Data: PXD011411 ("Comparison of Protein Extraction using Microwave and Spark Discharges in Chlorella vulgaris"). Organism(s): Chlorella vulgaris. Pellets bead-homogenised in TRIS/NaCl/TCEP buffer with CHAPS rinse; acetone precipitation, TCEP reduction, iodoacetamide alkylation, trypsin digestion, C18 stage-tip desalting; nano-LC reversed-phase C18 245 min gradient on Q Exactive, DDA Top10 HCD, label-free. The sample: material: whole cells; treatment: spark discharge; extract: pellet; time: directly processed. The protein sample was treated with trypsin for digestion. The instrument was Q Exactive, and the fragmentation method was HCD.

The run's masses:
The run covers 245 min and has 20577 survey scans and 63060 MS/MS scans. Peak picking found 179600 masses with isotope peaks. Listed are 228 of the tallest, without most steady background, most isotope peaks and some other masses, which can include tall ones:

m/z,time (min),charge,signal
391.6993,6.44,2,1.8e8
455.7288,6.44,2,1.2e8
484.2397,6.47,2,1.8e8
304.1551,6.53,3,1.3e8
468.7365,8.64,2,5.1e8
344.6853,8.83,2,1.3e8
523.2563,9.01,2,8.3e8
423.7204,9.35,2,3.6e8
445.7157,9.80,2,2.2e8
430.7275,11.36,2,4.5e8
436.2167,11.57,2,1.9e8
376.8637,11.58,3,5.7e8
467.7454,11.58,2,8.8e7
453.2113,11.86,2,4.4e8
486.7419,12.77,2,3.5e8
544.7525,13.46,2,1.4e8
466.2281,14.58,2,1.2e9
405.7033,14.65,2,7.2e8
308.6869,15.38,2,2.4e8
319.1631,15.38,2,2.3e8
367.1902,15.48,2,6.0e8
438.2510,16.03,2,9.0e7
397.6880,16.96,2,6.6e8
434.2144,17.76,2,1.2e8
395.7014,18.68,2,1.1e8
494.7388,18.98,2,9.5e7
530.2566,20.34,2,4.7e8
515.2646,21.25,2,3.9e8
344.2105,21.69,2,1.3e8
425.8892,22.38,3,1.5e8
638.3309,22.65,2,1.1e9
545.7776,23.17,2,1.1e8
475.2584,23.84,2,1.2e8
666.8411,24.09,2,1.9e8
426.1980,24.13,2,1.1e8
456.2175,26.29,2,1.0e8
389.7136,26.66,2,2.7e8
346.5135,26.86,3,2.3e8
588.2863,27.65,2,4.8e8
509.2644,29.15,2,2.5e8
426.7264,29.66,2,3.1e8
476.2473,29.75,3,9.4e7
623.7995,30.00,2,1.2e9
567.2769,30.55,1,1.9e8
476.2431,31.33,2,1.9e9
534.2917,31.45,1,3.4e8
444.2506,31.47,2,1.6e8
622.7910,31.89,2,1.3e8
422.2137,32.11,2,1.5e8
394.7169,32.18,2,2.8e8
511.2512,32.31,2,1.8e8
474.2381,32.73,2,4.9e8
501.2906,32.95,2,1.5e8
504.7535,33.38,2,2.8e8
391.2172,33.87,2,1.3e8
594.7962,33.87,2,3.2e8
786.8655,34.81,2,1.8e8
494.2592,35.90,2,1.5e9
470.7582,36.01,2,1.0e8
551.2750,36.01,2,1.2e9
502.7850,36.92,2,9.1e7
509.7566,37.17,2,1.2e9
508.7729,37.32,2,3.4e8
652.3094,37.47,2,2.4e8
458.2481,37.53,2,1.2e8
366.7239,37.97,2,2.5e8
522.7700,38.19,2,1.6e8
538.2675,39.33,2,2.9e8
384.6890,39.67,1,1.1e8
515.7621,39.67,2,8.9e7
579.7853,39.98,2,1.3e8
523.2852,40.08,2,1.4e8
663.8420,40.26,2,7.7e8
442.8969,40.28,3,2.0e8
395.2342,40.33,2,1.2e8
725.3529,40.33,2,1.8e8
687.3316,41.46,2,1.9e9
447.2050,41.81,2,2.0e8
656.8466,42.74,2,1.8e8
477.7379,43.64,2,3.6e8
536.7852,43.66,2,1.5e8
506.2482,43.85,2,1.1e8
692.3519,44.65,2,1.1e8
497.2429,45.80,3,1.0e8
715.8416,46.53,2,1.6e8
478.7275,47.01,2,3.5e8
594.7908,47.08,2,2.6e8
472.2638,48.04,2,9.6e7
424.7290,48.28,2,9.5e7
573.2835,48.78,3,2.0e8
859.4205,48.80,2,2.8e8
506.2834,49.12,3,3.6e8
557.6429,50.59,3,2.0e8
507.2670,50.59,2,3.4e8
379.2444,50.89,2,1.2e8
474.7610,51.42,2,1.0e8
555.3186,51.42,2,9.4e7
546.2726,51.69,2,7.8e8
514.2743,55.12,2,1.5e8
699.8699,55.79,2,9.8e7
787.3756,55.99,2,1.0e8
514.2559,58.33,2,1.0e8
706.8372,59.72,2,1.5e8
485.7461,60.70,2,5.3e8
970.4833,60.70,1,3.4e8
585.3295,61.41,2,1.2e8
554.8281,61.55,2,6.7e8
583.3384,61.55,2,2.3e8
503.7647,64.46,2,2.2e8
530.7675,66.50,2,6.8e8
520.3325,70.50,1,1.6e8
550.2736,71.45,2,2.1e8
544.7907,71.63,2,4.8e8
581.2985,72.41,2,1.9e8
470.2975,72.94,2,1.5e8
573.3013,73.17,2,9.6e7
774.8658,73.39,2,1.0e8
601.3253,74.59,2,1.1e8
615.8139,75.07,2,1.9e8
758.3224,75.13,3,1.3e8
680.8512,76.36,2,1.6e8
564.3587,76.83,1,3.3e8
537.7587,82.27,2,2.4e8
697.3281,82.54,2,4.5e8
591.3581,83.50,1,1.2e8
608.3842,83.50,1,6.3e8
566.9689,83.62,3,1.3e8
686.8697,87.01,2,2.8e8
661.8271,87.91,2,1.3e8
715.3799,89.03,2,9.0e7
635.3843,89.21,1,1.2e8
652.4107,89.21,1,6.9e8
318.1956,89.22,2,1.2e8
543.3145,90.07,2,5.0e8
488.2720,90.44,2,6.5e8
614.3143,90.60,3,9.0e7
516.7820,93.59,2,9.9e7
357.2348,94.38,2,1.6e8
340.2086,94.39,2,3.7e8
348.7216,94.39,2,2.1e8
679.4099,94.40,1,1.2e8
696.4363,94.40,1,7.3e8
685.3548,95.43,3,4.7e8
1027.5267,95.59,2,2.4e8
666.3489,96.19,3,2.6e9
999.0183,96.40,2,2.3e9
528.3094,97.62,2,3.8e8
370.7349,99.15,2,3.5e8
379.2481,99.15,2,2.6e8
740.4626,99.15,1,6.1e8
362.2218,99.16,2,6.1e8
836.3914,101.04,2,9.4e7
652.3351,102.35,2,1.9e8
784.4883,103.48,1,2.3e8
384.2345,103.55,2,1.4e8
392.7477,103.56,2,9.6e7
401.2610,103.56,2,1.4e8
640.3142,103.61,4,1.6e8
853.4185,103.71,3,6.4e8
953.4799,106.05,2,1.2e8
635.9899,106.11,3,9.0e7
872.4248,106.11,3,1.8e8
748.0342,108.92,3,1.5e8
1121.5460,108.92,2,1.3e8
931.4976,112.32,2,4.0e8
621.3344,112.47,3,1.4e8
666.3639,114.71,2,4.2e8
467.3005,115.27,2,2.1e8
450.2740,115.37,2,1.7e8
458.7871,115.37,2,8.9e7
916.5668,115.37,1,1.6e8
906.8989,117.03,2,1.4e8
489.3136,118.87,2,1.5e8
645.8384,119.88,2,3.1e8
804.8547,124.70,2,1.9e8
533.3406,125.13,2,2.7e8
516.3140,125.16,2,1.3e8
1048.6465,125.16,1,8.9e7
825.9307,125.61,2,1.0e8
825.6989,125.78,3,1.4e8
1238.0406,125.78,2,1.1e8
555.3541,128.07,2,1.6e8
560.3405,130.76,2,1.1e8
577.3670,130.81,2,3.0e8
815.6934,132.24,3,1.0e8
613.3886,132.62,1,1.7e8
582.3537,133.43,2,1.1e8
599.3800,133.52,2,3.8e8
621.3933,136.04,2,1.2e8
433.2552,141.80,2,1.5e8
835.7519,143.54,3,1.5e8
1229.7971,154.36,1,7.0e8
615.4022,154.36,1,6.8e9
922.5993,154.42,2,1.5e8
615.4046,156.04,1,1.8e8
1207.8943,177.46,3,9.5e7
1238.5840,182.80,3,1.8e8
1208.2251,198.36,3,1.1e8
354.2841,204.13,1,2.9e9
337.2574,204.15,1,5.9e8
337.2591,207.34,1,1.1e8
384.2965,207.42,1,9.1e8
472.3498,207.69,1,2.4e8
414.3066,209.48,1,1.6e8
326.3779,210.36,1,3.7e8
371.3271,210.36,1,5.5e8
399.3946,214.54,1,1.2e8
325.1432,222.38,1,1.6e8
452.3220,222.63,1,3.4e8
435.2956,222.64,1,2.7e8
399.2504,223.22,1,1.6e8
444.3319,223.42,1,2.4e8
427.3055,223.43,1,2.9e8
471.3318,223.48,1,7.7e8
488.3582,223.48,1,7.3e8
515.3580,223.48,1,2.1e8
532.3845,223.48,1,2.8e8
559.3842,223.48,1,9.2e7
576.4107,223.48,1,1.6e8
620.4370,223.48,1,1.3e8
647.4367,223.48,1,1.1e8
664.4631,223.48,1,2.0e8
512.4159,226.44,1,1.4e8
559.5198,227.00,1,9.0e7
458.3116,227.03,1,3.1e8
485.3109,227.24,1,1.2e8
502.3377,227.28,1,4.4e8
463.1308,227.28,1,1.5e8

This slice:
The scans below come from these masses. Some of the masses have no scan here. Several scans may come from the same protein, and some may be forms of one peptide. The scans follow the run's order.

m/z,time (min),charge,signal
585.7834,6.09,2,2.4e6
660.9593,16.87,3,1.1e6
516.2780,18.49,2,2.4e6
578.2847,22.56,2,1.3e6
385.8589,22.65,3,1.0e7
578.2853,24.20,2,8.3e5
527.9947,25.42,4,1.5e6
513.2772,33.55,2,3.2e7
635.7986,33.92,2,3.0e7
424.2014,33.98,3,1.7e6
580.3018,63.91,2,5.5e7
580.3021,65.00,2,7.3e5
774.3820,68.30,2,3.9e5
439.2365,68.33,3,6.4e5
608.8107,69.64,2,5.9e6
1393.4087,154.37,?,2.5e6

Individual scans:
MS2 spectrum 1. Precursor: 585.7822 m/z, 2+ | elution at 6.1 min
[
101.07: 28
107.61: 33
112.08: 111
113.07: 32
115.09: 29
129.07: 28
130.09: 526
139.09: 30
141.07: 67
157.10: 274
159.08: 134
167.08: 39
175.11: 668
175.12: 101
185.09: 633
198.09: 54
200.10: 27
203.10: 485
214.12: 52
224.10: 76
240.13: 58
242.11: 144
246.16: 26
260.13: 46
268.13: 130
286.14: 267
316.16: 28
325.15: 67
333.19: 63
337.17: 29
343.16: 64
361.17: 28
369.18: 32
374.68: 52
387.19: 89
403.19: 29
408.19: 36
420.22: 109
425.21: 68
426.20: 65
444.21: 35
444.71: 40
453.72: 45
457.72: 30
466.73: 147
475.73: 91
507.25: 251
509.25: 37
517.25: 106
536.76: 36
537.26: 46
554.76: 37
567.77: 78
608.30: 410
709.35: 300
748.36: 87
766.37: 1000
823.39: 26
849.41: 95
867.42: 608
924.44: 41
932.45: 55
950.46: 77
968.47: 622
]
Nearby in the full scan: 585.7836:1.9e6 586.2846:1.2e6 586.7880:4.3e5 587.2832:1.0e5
Proposed sequence: TTTTGTTSSSAR, 99%
Source protein: Uncharacterized protein (D9Q98_004762, A0A9D4YXR7)
Fragment ions:
175.12  y1
246.16  y2
333.19  y3
420.22  y4
507.25  y5
608.30  y6
709.35  y7
766.37  y8
867.42  y9
968.47  y10
203.10  b2
316.16  y3-NH3
403.19  y4-NH3
748.36  y8-H2O
374.68  y8-H2O++
849.41  y9-H2O
425.21  y9-H2O++
950.46  y10-H2O
475.73  y10-H2O++
185.09  b2-H2O
286.14  b3-H2O
387.19  b4-H2O
444.21  b5-H2O
175.11  a2
141.07  int. TG-H2O
159.08  int. TG
242.11  int. TTG-H2O
260.13  int. TTG
361.17  int. TTTG

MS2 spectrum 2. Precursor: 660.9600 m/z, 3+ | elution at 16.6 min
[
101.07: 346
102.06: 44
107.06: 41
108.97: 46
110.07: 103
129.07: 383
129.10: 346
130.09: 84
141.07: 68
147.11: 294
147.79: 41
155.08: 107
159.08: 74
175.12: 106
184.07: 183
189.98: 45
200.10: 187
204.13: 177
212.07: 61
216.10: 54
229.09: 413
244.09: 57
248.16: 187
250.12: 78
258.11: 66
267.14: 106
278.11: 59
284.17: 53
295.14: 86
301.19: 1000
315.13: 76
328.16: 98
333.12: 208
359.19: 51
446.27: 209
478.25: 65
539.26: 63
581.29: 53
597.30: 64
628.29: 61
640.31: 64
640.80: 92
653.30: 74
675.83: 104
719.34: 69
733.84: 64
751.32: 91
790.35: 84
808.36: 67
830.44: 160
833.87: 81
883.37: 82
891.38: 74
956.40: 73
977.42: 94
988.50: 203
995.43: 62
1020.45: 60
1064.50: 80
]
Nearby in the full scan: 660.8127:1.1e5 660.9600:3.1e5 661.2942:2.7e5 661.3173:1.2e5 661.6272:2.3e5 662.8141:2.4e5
Proposed sequence: AGADSNDASQGHETVEQHK, 99%
Source protein: Uncharacterized protein (D9Q98_004762, A0A9D4YXR7)
Fragment ions:
147.11  y1
284.17  y2
1064.50  y9
640.31  y11++
675.83  y12++
790.35  y14++
833.87  y15++
891.38  y16++
129.07  b2
200.10  b3
315.13  b4
129.10  y1-H2O
130.09  y1-NH3
267.14  y2-NH3
101.07  a2
244.09  int. GAD
102.06  immonium E
110.07  immonium H
640.80  y11++ 13C

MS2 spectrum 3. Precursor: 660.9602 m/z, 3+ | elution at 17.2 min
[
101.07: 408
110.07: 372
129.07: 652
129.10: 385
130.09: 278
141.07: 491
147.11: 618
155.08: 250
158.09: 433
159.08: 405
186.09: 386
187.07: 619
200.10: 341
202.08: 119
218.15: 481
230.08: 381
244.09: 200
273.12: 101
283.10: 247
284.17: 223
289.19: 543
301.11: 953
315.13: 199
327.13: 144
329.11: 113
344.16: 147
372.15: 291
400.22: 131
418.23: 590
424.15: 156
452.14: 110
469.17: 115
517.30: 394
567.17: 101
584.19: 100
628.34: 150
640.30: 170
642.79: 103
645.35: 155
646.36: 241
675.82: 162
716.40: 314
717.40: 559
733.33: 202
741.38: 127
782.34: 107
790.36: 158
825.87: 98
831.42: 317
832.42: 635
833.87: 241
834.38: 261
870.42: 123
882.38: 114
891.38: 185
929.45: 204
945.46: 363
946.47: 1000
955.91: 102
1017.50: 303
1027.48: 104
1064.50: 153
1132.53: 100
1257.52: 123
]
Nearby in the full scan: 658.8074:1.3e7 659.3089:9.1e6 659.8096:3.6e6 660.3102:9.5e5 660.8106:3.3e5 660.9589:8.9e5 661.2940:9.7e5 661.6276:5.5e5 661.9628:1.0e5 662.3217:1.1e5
Same precursor as scan 2. The peaks in common include scan 2's y1, y2, y9, y11++, y12++, y14++, y15++ and y16++.
Proposed sequence: AGADSNDASQGHETVEQHK, 99%
Source protein: Uncharacterized protein (D9Q98_004762, A0A9D4YXR7)
Fragment ions:
147.11  y1
284.17  y2
741.38  y6
870.42  y7
1064.50  y9
640.30  y11++
675.82  y12++
733.33  y13++
790.36  y14++
833.87  y15++
891.38  y16++
129.07  b2
200.10  b3
315.13  b4
129.10  y1-H2O
130.09  y1-NH3
882.38  y16-H2O++
101.07  a2
244.09  int. GAD
273.12  int. SQG
301.11  int. NDA
344.16  int. ASQG
110.07  immonium H

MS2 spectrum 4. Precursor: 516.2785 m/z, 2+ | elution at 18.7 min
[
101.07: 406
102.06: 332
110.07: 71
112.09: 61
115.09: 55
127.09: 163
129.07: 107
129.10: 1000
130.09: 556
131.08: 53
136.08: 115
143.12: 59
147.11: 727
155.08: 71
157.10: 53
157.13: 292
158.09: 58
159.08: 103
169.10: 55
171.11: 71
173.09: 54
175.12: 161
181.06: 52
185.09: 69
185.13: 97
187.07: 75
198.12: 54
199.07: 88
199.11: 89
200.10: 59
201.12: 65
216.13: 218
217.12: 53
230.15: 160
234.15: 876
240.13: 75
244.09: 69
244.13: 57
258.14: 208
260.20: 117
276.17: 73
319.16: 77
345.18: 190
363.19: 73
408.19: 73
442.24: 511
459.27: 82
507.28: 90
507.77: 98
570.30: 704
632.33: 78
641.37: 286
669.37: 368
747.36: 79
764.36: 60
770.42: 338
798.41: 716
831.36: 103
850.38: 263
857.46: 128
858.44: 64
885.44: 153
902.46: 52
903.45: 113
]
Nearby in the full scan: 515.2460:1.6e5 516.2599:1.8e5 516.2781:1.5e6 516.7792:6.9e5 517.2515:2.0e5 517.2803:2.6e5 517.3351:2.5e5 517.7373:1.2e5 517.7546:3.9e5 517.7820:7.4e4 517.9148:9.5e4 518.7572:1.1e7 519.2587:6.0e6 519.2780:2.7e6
Proposed sequence: [+57.0215]-RLDQVESK, 70%; else other, 30%
Source protein: Uncharacterized protein (D9Q98_004762, A0A9D4YXR7), if the peptide is right
Fragment ions:
147.11  y1
234.15  y2
363.19  y3
442.24  b3
570.30  b4
669.37  b5
798.41  b6
885.44  b7
129.10  y1-H2O
130.09  y1-NH3
216.13  y2-H2O
217.12  y2-NH3
345.18  y3-H2O
641.37  a5
770.42  a6
507.28  prec-H2O++
507.77  prec-NH3++
244.09  int. DQ
101.07  immonium Q
102.06  immonium E
112.09  immonium R-NH3

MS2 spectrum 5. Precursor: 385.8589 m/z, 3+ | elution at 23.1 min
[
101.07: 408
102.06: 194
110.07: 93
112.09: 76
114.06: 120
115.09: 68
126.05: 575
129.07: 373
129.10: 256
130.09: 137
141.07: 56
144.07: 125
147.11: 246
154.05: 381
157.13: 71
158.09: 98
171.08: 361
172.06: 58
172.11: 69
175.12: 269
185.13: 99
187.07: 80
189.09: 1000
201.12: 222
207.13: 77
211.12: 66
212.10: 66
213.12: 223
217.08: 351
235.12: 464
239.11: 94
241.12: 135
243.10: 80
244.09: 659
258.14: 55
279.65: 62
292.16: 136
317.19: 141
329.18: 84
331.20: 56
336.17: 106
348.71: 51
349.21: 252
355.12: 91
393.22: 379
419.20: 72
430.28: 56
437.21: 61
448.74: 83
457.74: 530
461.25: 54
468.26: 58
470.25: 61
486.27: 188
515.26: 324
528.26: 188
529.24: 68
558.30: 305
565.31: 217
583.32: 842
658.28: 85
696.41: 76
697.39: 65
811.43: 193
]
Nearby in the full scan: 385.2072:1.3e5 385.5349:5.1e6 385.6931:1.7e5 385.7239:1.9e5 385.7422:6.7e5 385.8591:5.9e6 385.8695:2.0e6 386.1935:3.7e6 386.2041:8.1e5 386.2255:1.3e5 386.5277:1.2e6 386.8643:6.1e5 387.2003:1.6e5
Proposed sequence: SEGADLPHTTK, 99%
Source protein: Uncharacterized protein (D9Q98_004762, A0A9D4YXR7)
Fragment ions:
147.11  y1
349.21  y3
486.27  y4
583.32  y5
292.16  y5++
696.41  y6
348.71  y6++
811.43  y7
470.25  y9++
217.08  b2
129.10  y1-H2O
130.09  y1-NH3
331.20  y3-H2O
468.26  y4-H2O
565.31  y5-H2O
461.25  y9-H2O++
189.09  a2
244.09  int. GAD
336.17  int. PHT
437.21  int. PHTT
102.06  immonium E
110.07  immonium H

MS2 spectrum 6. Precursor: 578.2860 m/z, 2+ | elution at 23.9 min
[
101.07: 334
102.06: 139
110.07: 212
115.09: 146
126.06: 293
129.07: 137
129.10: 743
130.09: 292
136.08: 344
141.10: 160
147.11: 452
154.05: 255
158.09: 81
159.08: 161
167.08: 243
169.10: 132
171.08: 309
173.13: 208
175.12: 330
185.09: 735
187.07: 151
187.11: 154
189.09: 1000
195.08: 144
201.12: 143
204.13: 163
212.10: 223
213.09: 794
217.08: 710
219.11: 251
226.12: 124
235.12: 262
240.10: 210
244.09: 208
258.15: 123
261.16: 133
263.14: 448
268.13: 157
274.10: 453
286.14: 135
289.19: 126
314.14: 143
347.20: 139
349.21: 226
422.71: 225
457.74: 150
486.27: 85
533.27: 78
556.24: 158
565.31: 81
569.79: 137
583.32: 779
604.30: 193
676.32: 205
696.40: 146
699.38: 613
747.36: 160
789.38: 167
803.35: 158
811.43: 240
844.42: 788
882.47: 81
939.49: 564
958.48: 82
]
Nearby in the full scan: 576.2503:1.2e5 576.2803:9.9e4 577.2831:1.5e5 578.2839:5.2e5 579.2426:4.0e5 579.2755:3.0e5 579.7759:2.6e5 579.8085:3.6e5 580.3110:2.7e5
The same neutral mass as scan 5, at another charge. Recurring here: scan 5's b2, y1, y3, y4, y5, y6 and y7.
Proposed sequence: SEGADLPHTTK, 99%
Source protein: Uncharacterized protein (D9Q98_004762, A0A9D4YXR7)
Fragment ions:
147.11  y1
349.21  y3
486.27  y4
583.32  y5
696.40  y6
811.43  y7
882.47  y8
939.49  y9
217.08  b2
274.10  b3
129.10  y1-H2O
130.09  y1-NH3
565.31  y5-H2O
189.09  a2
244.09  int. GAD
102.06  immonium E
110.07  immonium H

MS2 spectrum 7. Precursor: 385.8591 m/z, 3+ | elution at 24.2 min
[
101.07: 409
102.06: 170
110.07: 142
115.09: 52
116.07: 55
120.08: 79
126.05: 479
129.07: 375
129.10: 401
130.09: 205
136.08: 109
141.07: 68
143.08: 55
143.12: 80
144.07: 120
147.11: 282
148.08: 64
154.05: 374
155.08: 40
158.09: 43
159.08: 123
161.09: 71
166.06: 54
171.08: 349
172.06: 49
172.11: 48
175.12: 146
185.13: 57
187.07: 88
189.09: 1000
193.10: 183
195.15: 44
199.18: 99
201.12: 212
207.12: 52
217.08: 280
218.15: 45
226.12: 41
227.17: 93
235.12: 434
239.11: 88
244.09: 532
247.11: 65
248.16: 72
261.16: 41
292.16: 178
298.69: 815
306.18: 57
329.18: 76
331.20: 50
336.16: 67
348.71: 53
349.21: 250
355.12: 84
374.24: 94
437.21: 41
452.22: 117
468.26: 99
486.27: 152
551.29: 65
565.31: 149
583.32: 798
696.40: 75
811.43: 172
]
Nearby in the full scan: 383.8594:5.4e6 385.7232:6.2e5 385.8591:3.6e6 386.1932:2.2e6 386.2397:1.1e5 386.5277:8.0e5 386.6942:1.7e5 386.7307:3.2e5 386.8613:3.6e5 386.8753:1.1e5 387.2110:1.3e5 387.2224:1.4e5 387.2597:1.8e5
Same precursor as scan 5. The peaks in common include scan 5's y1, y3, y4, y5, y5++, y6, y6++ and y7.
Proposed sequence: SEGADLPHTTK, 99%
Source protein: Uncharacterized protein (D9Q98_004762, A0A9D4YXR7)
Fragment ions:
147.11  y1
248.16  y2
349.21  y3
486.27  y4
583.32  y5
292.16  y5++
696.40  y6
348.71  y6++
811.43  y7
217.08  b2
129.10  y1-H2O
130.09  y1-NH3
116.07  y2-NH3++
331.20  y3-H2O
468.26  y4-H2O
565.31  y5-H2O
189.09  a2
244.09  int. GAD
336.16  int. PHT
437.21  int. PHTT
102.06  immonium E
110.07  immonium H

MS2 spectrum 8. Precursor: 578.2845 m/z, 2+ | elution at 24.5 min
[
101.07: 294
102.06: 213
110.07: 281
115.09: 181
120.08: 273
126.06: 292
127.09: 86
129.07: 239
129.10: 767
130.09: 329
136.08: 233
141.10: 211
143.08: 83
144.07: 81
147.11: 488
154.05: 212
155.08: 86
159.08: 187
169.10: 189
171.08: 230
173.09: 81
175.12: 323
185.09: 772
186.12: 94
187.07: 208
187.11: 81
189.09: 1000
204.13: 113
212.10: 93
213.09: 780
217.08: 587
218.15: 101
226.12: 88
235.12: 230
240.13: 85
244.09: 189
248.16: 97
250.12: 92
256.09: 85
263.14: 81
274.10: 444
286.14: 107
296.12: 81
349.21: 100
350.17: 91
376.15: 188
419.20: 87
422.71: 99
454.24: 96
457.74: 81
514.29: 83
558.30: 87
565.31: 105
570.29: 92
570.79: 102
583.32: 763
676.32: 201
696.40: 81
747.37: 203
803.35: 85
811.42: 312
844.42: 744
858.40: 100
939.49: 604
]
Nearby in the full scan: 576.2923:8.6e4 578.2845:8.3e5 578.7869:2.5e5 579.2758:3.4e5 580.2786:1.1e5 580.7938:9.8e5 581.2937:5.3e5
The same neutral mass as scan 5, at another charge. The peaks in common include scan 5's b2, y1, y3, y5, y6 and y7.
Proposed sequence: SEGADLPHTTK, 99%
Source protein: Uncharacterized protein (D9Q98_004762, A0A9D4YXR7)
Fragment ions:
147.11  y1
248.16  y2
349.21  y3
583.32  y5
696.40  y6
811.42  y7
939.49  y9
217.08  b2
274.10  b3
129.10  y1-H2O
130.09  y1-NH3
565.31  y5-H2O
256.09  b3-H2O
189.09  a2
244.09  int. GAD
102.06  immonium E
110.07  immonium H

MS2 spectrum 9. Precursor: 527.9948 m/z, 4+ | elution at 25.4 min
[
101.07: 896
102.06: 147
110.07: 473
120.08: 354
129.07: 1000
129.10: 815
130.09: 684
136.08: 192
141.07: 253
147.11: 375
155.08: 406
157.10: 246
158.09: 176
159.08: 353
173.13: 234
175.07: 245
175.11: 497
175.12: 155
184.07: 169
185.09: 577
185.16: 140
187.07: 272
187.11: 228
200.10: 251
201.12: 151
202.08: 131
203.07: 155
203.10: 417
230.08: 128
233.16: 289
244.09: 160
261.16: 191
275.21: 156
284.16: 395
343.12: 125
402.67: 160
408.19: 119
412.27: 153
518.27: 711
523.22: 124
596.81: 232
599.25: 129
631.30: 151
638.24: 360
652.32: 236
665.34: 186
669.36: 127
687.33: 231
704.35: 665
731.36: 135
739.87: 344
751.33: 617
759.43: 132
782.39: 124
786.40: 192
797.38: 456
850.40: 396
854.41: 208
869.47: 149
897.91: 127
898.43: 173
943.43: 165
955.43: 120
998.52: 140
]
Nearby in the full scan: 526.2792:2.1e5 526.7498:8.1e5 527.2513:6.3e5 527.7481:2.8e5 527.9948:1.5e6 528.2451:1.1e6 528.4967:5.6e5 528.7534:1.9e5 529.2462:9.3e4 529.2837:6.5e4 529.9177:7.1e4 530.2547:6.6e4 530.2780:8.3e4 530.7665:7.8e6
Compared with scan 3, the neutral mass is about 128.09 Da heavier. Recurring here: that scan's b2, b3 and y1. Moved by the same mass, divided by the ion's charge: scan 3's y2 to 412.27 (y3 here), y6 to 869.47 (y7 here), y7 to 998.52 (y8 here), y11++ to 704.35 (y12++ here), y12++ to 739.87 (y13++ here).
Proposed sequence: AGADSNDASQGHETVEQHKK, 99%
Source protein: Uncharacterized protein (D9Q98_004762, A0A9D4YXR7)
Fragment ions:
147.11  y1
275.21  y2
412.27  y3
669.36  y5
869.47  y7
998.52  y8
596.81  y10++
704.35  y12++
739.87  y13++
797.38  y14++
854.41  y15++
897.91  y16++
955.43  y17++
129.07  b2
200.10  b3
129.10  y1-H2O
130.09  y1-NH3
652.32  y11-NH3++
731.36  y13-NH3++
101.07  a2
244.09  int. GAD
102.06  immonium E
110.07  immonium H
Looks chimeric with: TTVLDDM[+15.9949]NK (2+), giving b2 203.10, y2 261.16, y3 408.19, y4 523.22, y5 638.24, y6 751.33, y7 850.40

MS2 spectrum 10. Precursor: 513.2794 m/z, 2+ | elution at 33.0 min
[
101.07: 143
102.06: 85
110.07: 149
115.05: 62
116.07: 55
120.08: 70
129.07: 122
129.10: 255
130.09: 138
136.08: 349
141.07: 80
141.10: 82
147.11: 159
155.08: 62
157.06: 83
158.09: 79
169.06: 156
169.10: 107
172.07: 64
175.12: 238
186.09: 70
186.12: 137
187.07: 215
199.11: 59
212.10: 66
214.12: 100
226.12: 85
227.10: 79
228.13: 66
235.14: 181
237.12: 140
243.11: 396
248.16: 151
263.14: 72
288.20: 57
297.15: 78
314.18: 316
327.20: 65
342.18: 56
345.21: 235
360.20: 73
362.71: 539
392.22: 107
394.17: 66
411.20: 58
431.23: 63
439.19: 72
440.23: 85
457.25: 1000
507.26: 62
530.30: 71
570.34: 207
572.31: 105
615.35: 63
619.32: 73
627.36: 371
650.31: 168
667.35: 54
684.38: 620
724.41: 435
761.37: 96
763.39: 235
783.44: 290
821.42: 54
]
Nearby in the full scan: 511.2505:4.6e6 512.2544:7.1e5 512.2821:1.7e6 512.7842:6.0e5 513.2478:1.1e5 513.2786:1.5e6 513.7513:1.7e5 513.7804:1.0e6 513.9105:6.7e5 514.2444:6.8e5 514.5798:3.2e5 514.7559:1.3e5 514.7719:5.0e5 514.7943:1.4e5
Proposed sequence: AGNVNLPGAGR, 99%
Source protein: Uncharacterized protein (D9Q98_004762, A0A9D4YXR7)
Fragment ions:
175.12  y1
360.20  y4
457.25  y5
570.34  y6
684.38  y7
783.44  y8
392.22  y8++
129.07  b2
243.11  b3
342.18  b4
158.09  y1-NH3
440.23  y5-NH3
667.35  y7-NH3
439.19  b5-NH3
101.07  a2
314.18  a4
186.09  int. GAG
226.12  int. PGA
327.20  int. VNL

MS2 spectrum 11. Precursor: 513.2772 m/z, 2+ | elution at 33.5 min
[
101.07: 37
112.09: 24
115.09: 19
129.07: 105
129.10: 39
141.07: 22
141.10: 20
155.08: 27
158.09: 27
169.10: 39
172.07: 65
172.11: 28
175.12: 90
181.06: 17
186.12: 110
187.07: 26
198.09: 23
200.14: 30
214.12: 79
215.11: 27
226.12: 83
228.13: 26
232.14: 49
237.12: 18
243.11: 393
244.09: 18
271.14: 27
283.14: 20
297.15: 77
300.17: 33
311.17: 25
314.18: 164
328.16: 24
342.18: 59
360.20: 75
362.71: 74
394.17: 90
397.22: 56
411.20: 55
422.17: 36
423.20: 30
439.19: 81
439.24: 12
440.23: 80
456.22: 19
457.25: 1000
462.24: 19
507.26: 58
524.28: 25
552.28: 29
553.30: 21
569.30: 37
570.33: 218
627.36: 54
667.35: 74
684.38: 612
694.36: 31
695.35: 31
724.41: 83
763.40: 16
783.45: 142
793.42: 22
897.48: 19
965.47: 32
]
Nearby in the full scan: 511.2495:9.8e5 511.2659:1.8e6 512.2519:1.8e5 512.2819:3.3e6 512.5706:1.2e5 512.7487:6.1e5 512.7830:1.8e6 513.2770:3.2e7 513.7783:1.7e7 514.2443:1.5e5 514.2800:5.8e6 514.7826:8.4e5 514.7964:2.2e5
The same precursor as scan 10. Recurring here: that scan's b3, b4, y1, y4, y5, y6, y7 and y8.
Proposed sequence: AGNVNLPGAGR, 99%
Source protein: Uncharacterized protein (D9Q98_004762, A0A9D4YXR7)
Fragment ions:
175.12  y1
232.14  y2
360.20  y4
457.25  y5
570.33  y6
684.38  y7
783.45  y8
897.48  y9
129.07  b2
243.11  b3
342.18  b4
456.22  b5
569.30  b6
158.09  y1-NH3
440.23  y5-NH3
667.35  y7-NH3
439.19  b5-NH3
552.28  b6-NH3
101.07  a2
215.11  a3
314.18  a4
155.08  int. PG
172.07  int. GN
186.12  int. NV-CO
200.14  int. NL-CO
214.12  int. NV
226.12  int. PGA
228.13  int. NL
271.14  int. GNV
283.14  int. PGAG
328.16  int. NVN
112.09  immonium R-NH3

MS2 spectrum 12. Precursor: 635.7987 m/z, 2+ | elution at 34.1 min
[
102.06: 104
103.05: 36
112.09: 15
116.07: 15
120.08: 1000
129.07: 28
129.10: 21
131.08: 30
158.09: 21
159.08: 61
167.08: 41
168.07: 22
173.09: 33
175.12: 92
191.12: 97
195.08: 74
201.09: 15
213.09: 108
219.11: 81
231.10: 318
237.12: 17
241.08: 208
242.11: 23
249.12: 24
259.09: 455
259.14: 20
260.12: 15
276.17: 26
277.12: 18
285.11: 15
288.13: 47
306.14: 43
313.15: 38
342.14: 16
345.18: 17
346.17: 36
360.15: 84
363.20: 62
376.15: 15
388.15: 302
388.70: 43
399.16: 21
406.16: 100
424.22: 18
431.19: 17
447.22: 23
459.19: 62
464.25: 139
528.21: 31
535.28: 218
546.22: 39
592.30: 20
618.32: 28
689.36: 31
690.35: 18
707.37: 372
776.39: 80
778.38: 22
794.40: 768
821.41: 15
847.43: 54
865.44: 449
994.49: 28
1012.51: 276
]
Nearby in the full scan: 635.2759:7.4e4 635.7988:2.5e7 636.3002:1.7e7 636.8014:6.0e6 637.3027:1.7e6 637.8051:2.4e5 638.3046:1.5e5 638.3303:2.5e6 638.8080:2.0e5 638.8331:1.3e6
Proposed sequence: EEFASATATSTR, 99%
Source protein: Uncharacterized protein (D9Q98_004762, A0A9D4YXR7)
Fragment ions:
175.12  y1
276.17  y2
363.20  y3
464.25  y4
535.28  y5
707.37  y7
794.40  y8
865.44  y9
1012.51  y10
259.09  b2
406.16  b3
158.09  y1-NH3
259.14  y2-NH3
346.17  y3-NH3
447.22  y4-NH3
618.32  y6-H2O
689.36  y7-H2O
345.18  y7-H2O++
776.39  y8-H2O
388.70  y8-H2O++
847.43  y9-H2O
424.22  y9-H2O++
994.49  y10-H2O
241.08  b2-H2O
388.15  b3-H2O
459.19  b4-H2O
546.22  b5-H2O
102.06  a1
231.10  a2
131.08  int. AS-CO
159.08  int. AS
173.09  int. AT
191.12  int. FA-CO
219.11  int. FA
242.11  int. SAT-H2O
249.12  int. EF-CO
260.12  int. SAT
277.12  int. EF
288.13  int. FAS-H2O
306.14  int. FAS
112.09  immonium R-NH3
120.08  immonium F

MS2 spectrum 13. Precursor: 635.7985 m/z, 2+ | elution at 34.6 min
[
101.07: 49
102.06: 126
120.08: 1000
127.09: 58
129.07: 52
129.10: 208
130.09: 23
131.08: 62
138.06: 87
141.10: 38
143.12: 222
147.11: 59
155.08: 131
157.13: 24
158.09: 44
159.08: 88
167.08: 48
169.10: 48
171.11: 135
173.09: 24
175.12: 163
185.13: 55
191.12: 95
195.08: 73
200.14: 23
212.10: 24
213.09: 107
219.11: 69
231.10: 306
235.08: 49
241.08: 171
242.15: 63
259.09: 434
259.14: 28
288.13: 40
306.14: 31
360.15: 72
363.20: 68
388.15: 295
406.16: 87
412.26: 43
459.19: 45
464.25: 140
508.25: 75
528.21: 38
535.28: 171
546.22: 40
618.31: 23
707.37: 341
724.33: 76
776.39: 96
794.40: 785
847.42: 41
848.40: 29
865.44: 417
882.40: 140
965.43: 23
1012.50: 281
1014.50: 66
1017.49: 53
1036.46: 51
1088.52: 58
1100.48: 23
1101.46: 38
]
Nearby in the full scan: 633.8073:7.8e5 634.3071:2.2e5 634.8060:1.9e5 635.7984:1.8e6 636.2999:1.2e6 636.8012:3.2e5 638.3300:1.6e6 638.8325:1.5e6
The same precursor as scan 12. Recurring here: scan 12's y1, y3, y4, y5, y7, y8, y9 and y10.
Proposed sequence: EEFASATATSTR, 99%
Source protein: Uncharacterized protein (D9Q98_004762, A0A9D4YXR7)
Fragment ions:
175.12  y1
363.20  y3
464.25  y4
535.28  y5
707.37  y7
794.40  y8
865.44  y9
1012.50  y10
259.09  b2
406.16  b3
158.09  y1-NH3
259.14  y2-NH3
776.39  y8-H2O
847.42  y9-H2O
241.08  b2-H2O
388.15  b3-H2O
459.19  b4-H2O
546.22  b5-H2O
102.06  a1
231.10  a2
131.08  int. AS-CO
155.08  int. AT-H2O
159.08  int. AS
173.09  int. AT
191.12  int. FA-CO
219.11  int. FA
288.13  int. FAS-H2O
306.14  int. FAS
120.08  immonium F

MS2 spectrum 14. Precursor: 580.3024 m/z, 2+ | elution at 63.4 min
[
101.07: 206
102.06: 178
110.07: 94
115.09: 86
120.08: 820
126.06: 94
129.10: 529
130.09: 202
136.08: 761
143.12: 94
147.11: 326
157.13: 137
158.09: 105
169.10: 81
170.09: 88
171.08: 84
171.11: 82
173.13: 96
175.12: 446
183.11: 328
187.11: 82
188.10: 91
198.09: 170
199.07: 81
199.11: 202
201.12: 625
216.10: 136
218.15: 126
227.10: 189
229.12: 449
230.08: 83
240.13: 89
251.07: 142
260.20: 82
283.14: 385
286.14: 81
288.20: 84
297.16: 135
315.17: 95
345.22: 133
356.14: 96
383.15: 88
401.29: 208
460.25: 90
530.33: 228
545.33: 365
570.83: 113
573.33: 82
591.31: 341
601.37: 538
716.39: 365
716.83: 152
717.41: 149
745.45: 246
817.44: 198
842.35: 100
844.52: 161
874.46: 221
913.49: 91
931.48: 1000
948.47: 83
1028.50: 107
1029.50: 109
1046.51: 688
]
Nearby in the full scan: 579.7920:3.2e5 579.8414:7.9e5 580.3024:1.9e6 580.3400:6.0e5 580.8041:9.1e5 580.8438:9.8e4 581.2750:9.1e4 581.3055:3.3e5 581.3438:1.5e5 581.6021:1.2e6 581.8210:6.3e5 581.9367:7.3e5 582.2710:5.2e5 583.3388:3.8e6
Proposed sequence: LDGGTDAELLR, 99%
Source protein: Uncharacterized protein (D9Q98_004762, A0A9D4YXR7)
Fragment ions:
175.12  y1
288.20  y2
401.29  y3
530.33  y4
601.37  y5
716.39  y6
817.44  y7
874.46  y8
931.48  y9
1046.51  y10
229.12  b2
286.14  b3
158.09  y1-NH3
1028.50  y10-H2O
201.12  a2
198.09  int. GGT-H2O
216.10  int. GGT
230.08  int. DGG
102.06  immonium E
1029.50  y10-H2O 13C

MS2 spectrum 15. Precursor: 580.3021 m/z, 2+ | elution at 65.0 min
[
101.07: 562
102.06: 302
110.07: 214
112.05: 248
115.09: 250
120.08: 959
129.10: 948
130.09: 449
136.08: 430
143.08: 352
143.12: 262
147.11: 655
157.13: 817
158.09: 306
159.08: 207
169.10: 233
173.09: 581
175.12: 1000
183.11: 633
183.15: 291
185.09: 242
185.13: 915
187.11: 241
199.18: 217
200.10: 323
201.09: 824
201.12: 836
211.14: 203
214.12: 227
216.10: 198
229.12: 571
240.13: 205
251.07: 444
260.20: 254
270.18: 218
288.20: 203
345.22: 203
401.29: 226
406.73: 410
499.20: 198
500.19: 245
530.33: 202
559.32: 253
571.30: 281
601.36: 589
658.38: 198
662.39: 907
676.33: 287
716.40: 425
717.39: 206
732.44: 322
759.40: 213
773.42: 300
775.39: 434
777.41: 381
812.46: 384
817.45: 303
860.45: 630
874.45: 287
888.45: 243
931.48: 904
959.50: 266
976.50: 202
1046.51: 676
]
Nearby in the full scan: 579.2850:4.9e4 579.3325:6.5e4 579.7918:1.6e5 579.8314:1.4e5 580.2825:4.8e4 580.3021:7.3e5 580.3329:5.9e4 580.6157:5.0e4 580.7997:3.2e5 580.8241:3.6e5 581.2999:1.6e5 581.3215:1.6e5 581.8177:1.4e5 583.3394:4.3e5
The same precursor as scan 14, but 2 min later. Recurring here: that scan's y2, y3, y4, y5, y6, y7, y9 and y10.
Proposed sequence: LDGGTDAELLR, 99%
Source protein: Uncharacterized protein (D9Q98_004762, A0A9D4YXR7)
Fragment ions:
175.12  y1
288.20  y2
401.29  y3
530.33  y4
601.36  y5
716.40  y6
817.45  y7
931.48  y9
1046.51  y10
229.12  b2
158.09  y1-NH3
201.12  a2
571.30  prec-H2O++
216.10  int. GGT
102.06  immonium E

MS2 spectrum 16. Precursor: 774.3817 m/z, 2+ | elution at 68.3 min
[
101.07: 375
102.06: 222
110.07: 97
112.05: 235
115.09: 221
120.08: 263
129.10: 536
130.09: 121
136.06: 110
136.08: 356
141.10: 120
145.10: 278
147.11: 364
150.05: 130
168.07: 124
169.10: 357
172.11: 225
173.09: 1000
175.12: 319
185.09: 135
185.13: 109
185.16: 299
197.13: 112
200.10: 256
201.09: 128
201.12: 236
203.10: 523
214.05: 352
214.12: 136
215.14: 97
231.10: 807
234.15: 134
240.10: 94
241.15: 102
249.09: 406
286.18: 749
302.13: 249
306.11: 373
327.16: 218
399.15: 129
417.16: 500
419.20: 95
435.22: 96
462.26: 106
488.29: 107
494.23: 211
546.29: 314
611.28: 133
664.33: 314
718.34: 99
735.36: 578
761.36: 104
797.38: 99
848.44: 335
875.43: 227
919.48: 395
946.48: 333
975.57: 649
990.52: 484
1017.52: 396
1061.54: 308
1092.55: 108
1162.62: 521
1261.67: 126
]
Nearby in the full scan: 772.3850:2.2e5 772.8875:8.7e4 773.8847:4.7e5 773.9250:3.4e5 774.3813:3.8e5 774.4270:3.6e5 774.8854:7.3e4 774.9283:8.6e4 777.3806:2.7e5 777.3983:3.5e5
Proposed sequence: TEADIAAANEVDISK with an M+1 precursor, 99%
Source protein: Cytochrome b-c1 complex subunit Rieske, mitochondrial (D9Q98_003830, A0A9D4TR38)
Fragment ions:
147.11  y1
234.15  y2
462.26  y4
946.48  y9
1017.52  y10
231.10  b2
302.13  b3
417.16  b4
129.10  y1-H2O
130.09  y1-NH3
399.15  b4-H2O
203.10  a2
214.12  int. AAA
102.06  immonium E

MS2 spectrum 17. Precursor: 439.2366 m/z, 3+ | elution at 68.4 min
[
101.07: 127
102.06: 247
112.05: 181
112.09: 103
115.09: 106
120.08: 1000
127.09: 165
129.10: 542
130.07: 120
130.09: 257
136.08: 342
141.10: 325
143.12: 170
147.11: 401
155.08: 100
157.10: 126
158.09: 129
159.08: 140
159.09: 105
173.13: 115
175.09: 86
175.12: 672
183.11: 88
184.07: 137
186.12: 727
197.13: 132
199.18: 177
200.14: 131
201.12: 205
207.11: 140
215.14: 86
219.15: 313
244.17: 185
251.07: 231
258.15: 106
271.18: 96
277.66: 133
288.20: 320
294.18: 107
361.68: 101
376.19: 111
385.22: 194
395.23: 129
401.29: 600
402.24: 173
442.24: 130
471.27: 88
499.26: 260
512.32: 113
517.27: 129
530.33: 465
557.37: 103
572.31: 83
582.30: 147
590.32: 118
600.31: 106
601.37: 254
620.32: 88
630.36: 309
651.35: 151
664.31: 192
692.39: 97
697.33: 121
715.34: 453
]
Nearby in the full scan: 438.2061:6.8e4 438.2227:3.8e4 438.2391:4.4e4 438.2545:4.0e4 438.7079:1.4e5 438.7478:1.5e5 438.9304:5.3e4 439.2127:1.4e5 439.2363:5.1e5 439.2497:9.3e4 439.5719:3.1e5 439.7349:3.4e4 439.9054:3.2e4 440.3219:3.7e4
Against scan 14, the neutral mass is about 156.10 Da heavier. Shared peaks include scan 14's y1, y2, y3, y4 and y5. Moved by the same mass: scan 14's b2 to 385.22 (b3 here), b3 to 442.24 (b4 here).
Proposed sequence: RLDGGTDAELLR, 99%
Source protein: Uncharacterized protein (D9Q98_004762, A0A9D4YXR7)
Fragment ions:
175.12  y1
288.20  y2
401.29  y3
530.33  y4
601.37  y5
385.22  b3
442.24  b4
499.26  b5
600.31  b6
715.34  b7
158.09  y1-NH3
271.18  y2-NH3
512.32  y4-H2O
127.09  b2-NH3++
582.30  b6-H2O
697.33  b7-H2O
471.27  a5
572.31  a6
102.06  immonium E
112.09  immonium R-NH3

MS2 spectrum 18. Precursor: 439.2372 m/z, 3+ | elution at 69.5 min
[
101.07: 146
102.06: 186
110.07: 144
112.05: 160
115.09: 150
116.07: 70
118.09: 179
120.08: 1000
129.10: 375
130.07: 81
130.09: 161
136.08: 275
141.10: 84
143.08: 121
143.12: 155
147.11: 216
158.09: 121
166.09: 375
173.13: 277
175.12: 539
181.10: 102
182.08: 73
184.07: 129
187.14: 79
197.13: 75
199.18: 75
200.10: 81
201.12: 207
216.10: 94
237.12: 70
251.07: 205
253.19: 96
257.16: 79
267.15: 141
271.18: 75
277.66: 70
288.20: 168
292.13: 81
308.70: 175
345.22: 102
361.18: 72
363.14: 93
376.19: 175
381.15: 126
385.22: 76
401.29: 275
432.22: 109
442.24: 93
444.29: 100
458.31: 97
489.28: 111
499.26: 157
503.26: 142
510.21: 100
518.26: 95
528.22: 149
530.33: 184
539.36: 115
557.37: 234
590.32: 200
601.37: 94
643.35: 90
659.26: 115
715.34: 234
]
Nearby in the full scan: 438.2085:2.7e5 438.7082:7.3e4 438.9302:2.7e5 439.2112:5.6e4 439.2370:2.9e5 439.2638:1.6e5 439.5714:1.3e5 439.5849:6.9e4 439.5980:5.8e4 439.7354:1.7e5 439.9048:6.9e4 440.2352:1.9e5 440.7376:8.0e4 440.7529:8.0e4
Same precursor as scan 17. The peaks in common include that scan's b4, b5, b7, y1, y2, y3, y4 and y5.
Proposed sequence: RLDGGTDAELLR, 99%
Source protein: Uncharacterized protein (D9Q98_004762, A0A9D4YXR7)
Fragment ions:
175.12  y1
288.20  y2
401.29  y3
530.33  y4
601.37  y5
385.22  b3
442.24  b4
499.26  b5
715.34  b7
158.09  y1-NH3
271.18  y2-NH3
216.10  int. GGT
102.06  immonium E

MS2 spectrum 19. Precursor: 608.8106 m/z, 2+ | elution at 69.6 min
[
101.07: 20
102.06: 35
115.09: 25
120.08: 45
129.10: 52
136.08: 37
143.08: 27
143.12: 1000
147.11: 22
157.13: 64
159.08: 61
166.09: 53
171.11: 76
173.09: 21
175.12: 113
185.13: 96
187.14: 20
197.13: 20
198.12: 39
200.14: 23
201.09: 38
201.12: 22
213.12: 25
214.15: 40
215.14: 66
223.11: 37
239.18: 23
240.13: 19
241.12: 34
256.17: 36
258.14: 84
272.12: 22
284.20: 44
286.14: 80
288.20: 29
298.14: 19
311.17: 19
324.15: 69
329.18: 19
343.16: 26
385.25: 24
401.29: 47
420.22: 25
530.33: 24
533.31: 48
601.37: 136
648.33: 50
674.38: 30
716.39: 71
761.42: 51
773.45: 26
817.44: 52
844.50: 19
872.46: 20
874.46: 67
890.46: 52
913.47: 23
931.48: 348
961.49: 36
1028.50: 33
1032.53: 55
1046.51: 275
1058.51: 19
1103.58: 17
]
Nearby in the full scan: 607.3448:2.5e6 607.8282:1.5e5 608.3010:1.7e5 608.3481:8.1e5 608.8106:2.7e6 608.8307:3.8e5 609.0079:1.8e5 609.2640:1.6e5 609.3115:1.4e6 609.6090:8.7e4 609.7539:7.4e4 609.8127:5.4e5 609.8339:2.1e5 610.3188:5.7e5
Against scan 14, this peptide measures about 57.02 Da heavier. Shared peaks include that scan's y3, y4, y5, y6, y7, y8, y9 and y10. Moved by the same mass: that scan's b2 to 286.14, b3 to 343.16.
Proposed sequence: [+57.0215]-LDGGTDAELLR, 85%; else other, 15%
Source protein: Uncharacterized protein (D9Q98_004762, A0A9D4YXR7)
Fragment ions:
175.12  y1
288.20  y2
401.29  y3
530.33  y4
601.37  y5
716.39  y6
817.44  y7
874.46  y8
931.48  y9
1046.51  y10
171.11  b1
286.14  b2
343.16  b3
913.47  y9-H2O
1028.50  y10-H2O
143.12  a1
258.14  a2
159.08  int. GT
173.09  int. AE-CO
201.09  int. AE
102.06  immonium E

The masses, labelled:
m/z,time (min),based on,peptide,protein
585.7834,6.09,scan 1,TTTTGTTSSSAR,Uncharacterized protein (A0A9D4YXR7)
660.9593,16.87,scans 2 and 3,AGADSNDASQGHETVEQHK,Uncharacterized protein (A0A9D4YXR7)
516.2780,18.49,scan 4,[+57.0215]-RLDQVESK (uncertain),"Uncharacterized protein (A0A9D4YXR7), if the peptide is right"
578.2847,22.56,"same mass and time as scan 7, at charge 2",SEGADLPHTTK,Uncharacterized protein (A0A9D4YXR7)
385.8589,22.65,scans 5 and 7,SEGADLPHTTK,Uncharacterized protein (A0A9D4YXR7)
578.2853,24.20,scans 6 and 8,SEGADLPHTTK,Uncharacterized protein (A0A9D4YXR7)
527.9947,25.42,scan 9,AGADSNDASQGHETVEQHKK,Uncharacterized protein (A0A9D4YXR7)
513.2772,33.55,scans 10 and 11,AGNVNLPGAGR,Uncharacterized protein (A0A9D4YXR7)
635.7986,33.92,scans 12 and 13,EEFASATATSTR,Uncharacterized protein (A0A9D4YXR7)
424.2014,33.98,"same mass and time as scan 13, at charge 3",EEFASATATSTR,Uncharacterized protein (A0A9D4YXR7)
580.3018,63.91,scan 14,LDGGTDAELLR,Uncharacterized protein (A0A9D4YXR7)
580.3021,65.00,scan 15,LDGGTDAELLR,Uncharacterized protein (A0A9D4YXR7)
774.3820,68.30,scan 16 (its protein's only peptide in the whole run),TEADIAAANEVDISK with an M+1 precursor,"Cytochrome b-c1 complex subunit Rieske, mitochondrial (A0A9D4TR38) (rests on one peptide)"
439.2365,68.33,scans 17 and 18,RLDGGTDAELLR,Uncharacterized protein (A0A9D4YXR7)
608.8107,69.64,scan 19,[+57.0215]-LDGGTDAELLR,Uncharacterized protein (A0A9D4YXR7)
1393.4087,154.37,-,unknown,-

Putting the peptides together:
- Scans 1, 2, 3, 5, 6, 7, 8, 9, 10, 11, 12, 13, 14, 15, 17, 18 and 19: 8 peptides of Uncharacterized protein (D9Q98_004762, A0A9D4YXR7). These scans cover residues 487-510 and 534-587 of its 587 residues. Scan 4 may belong here too.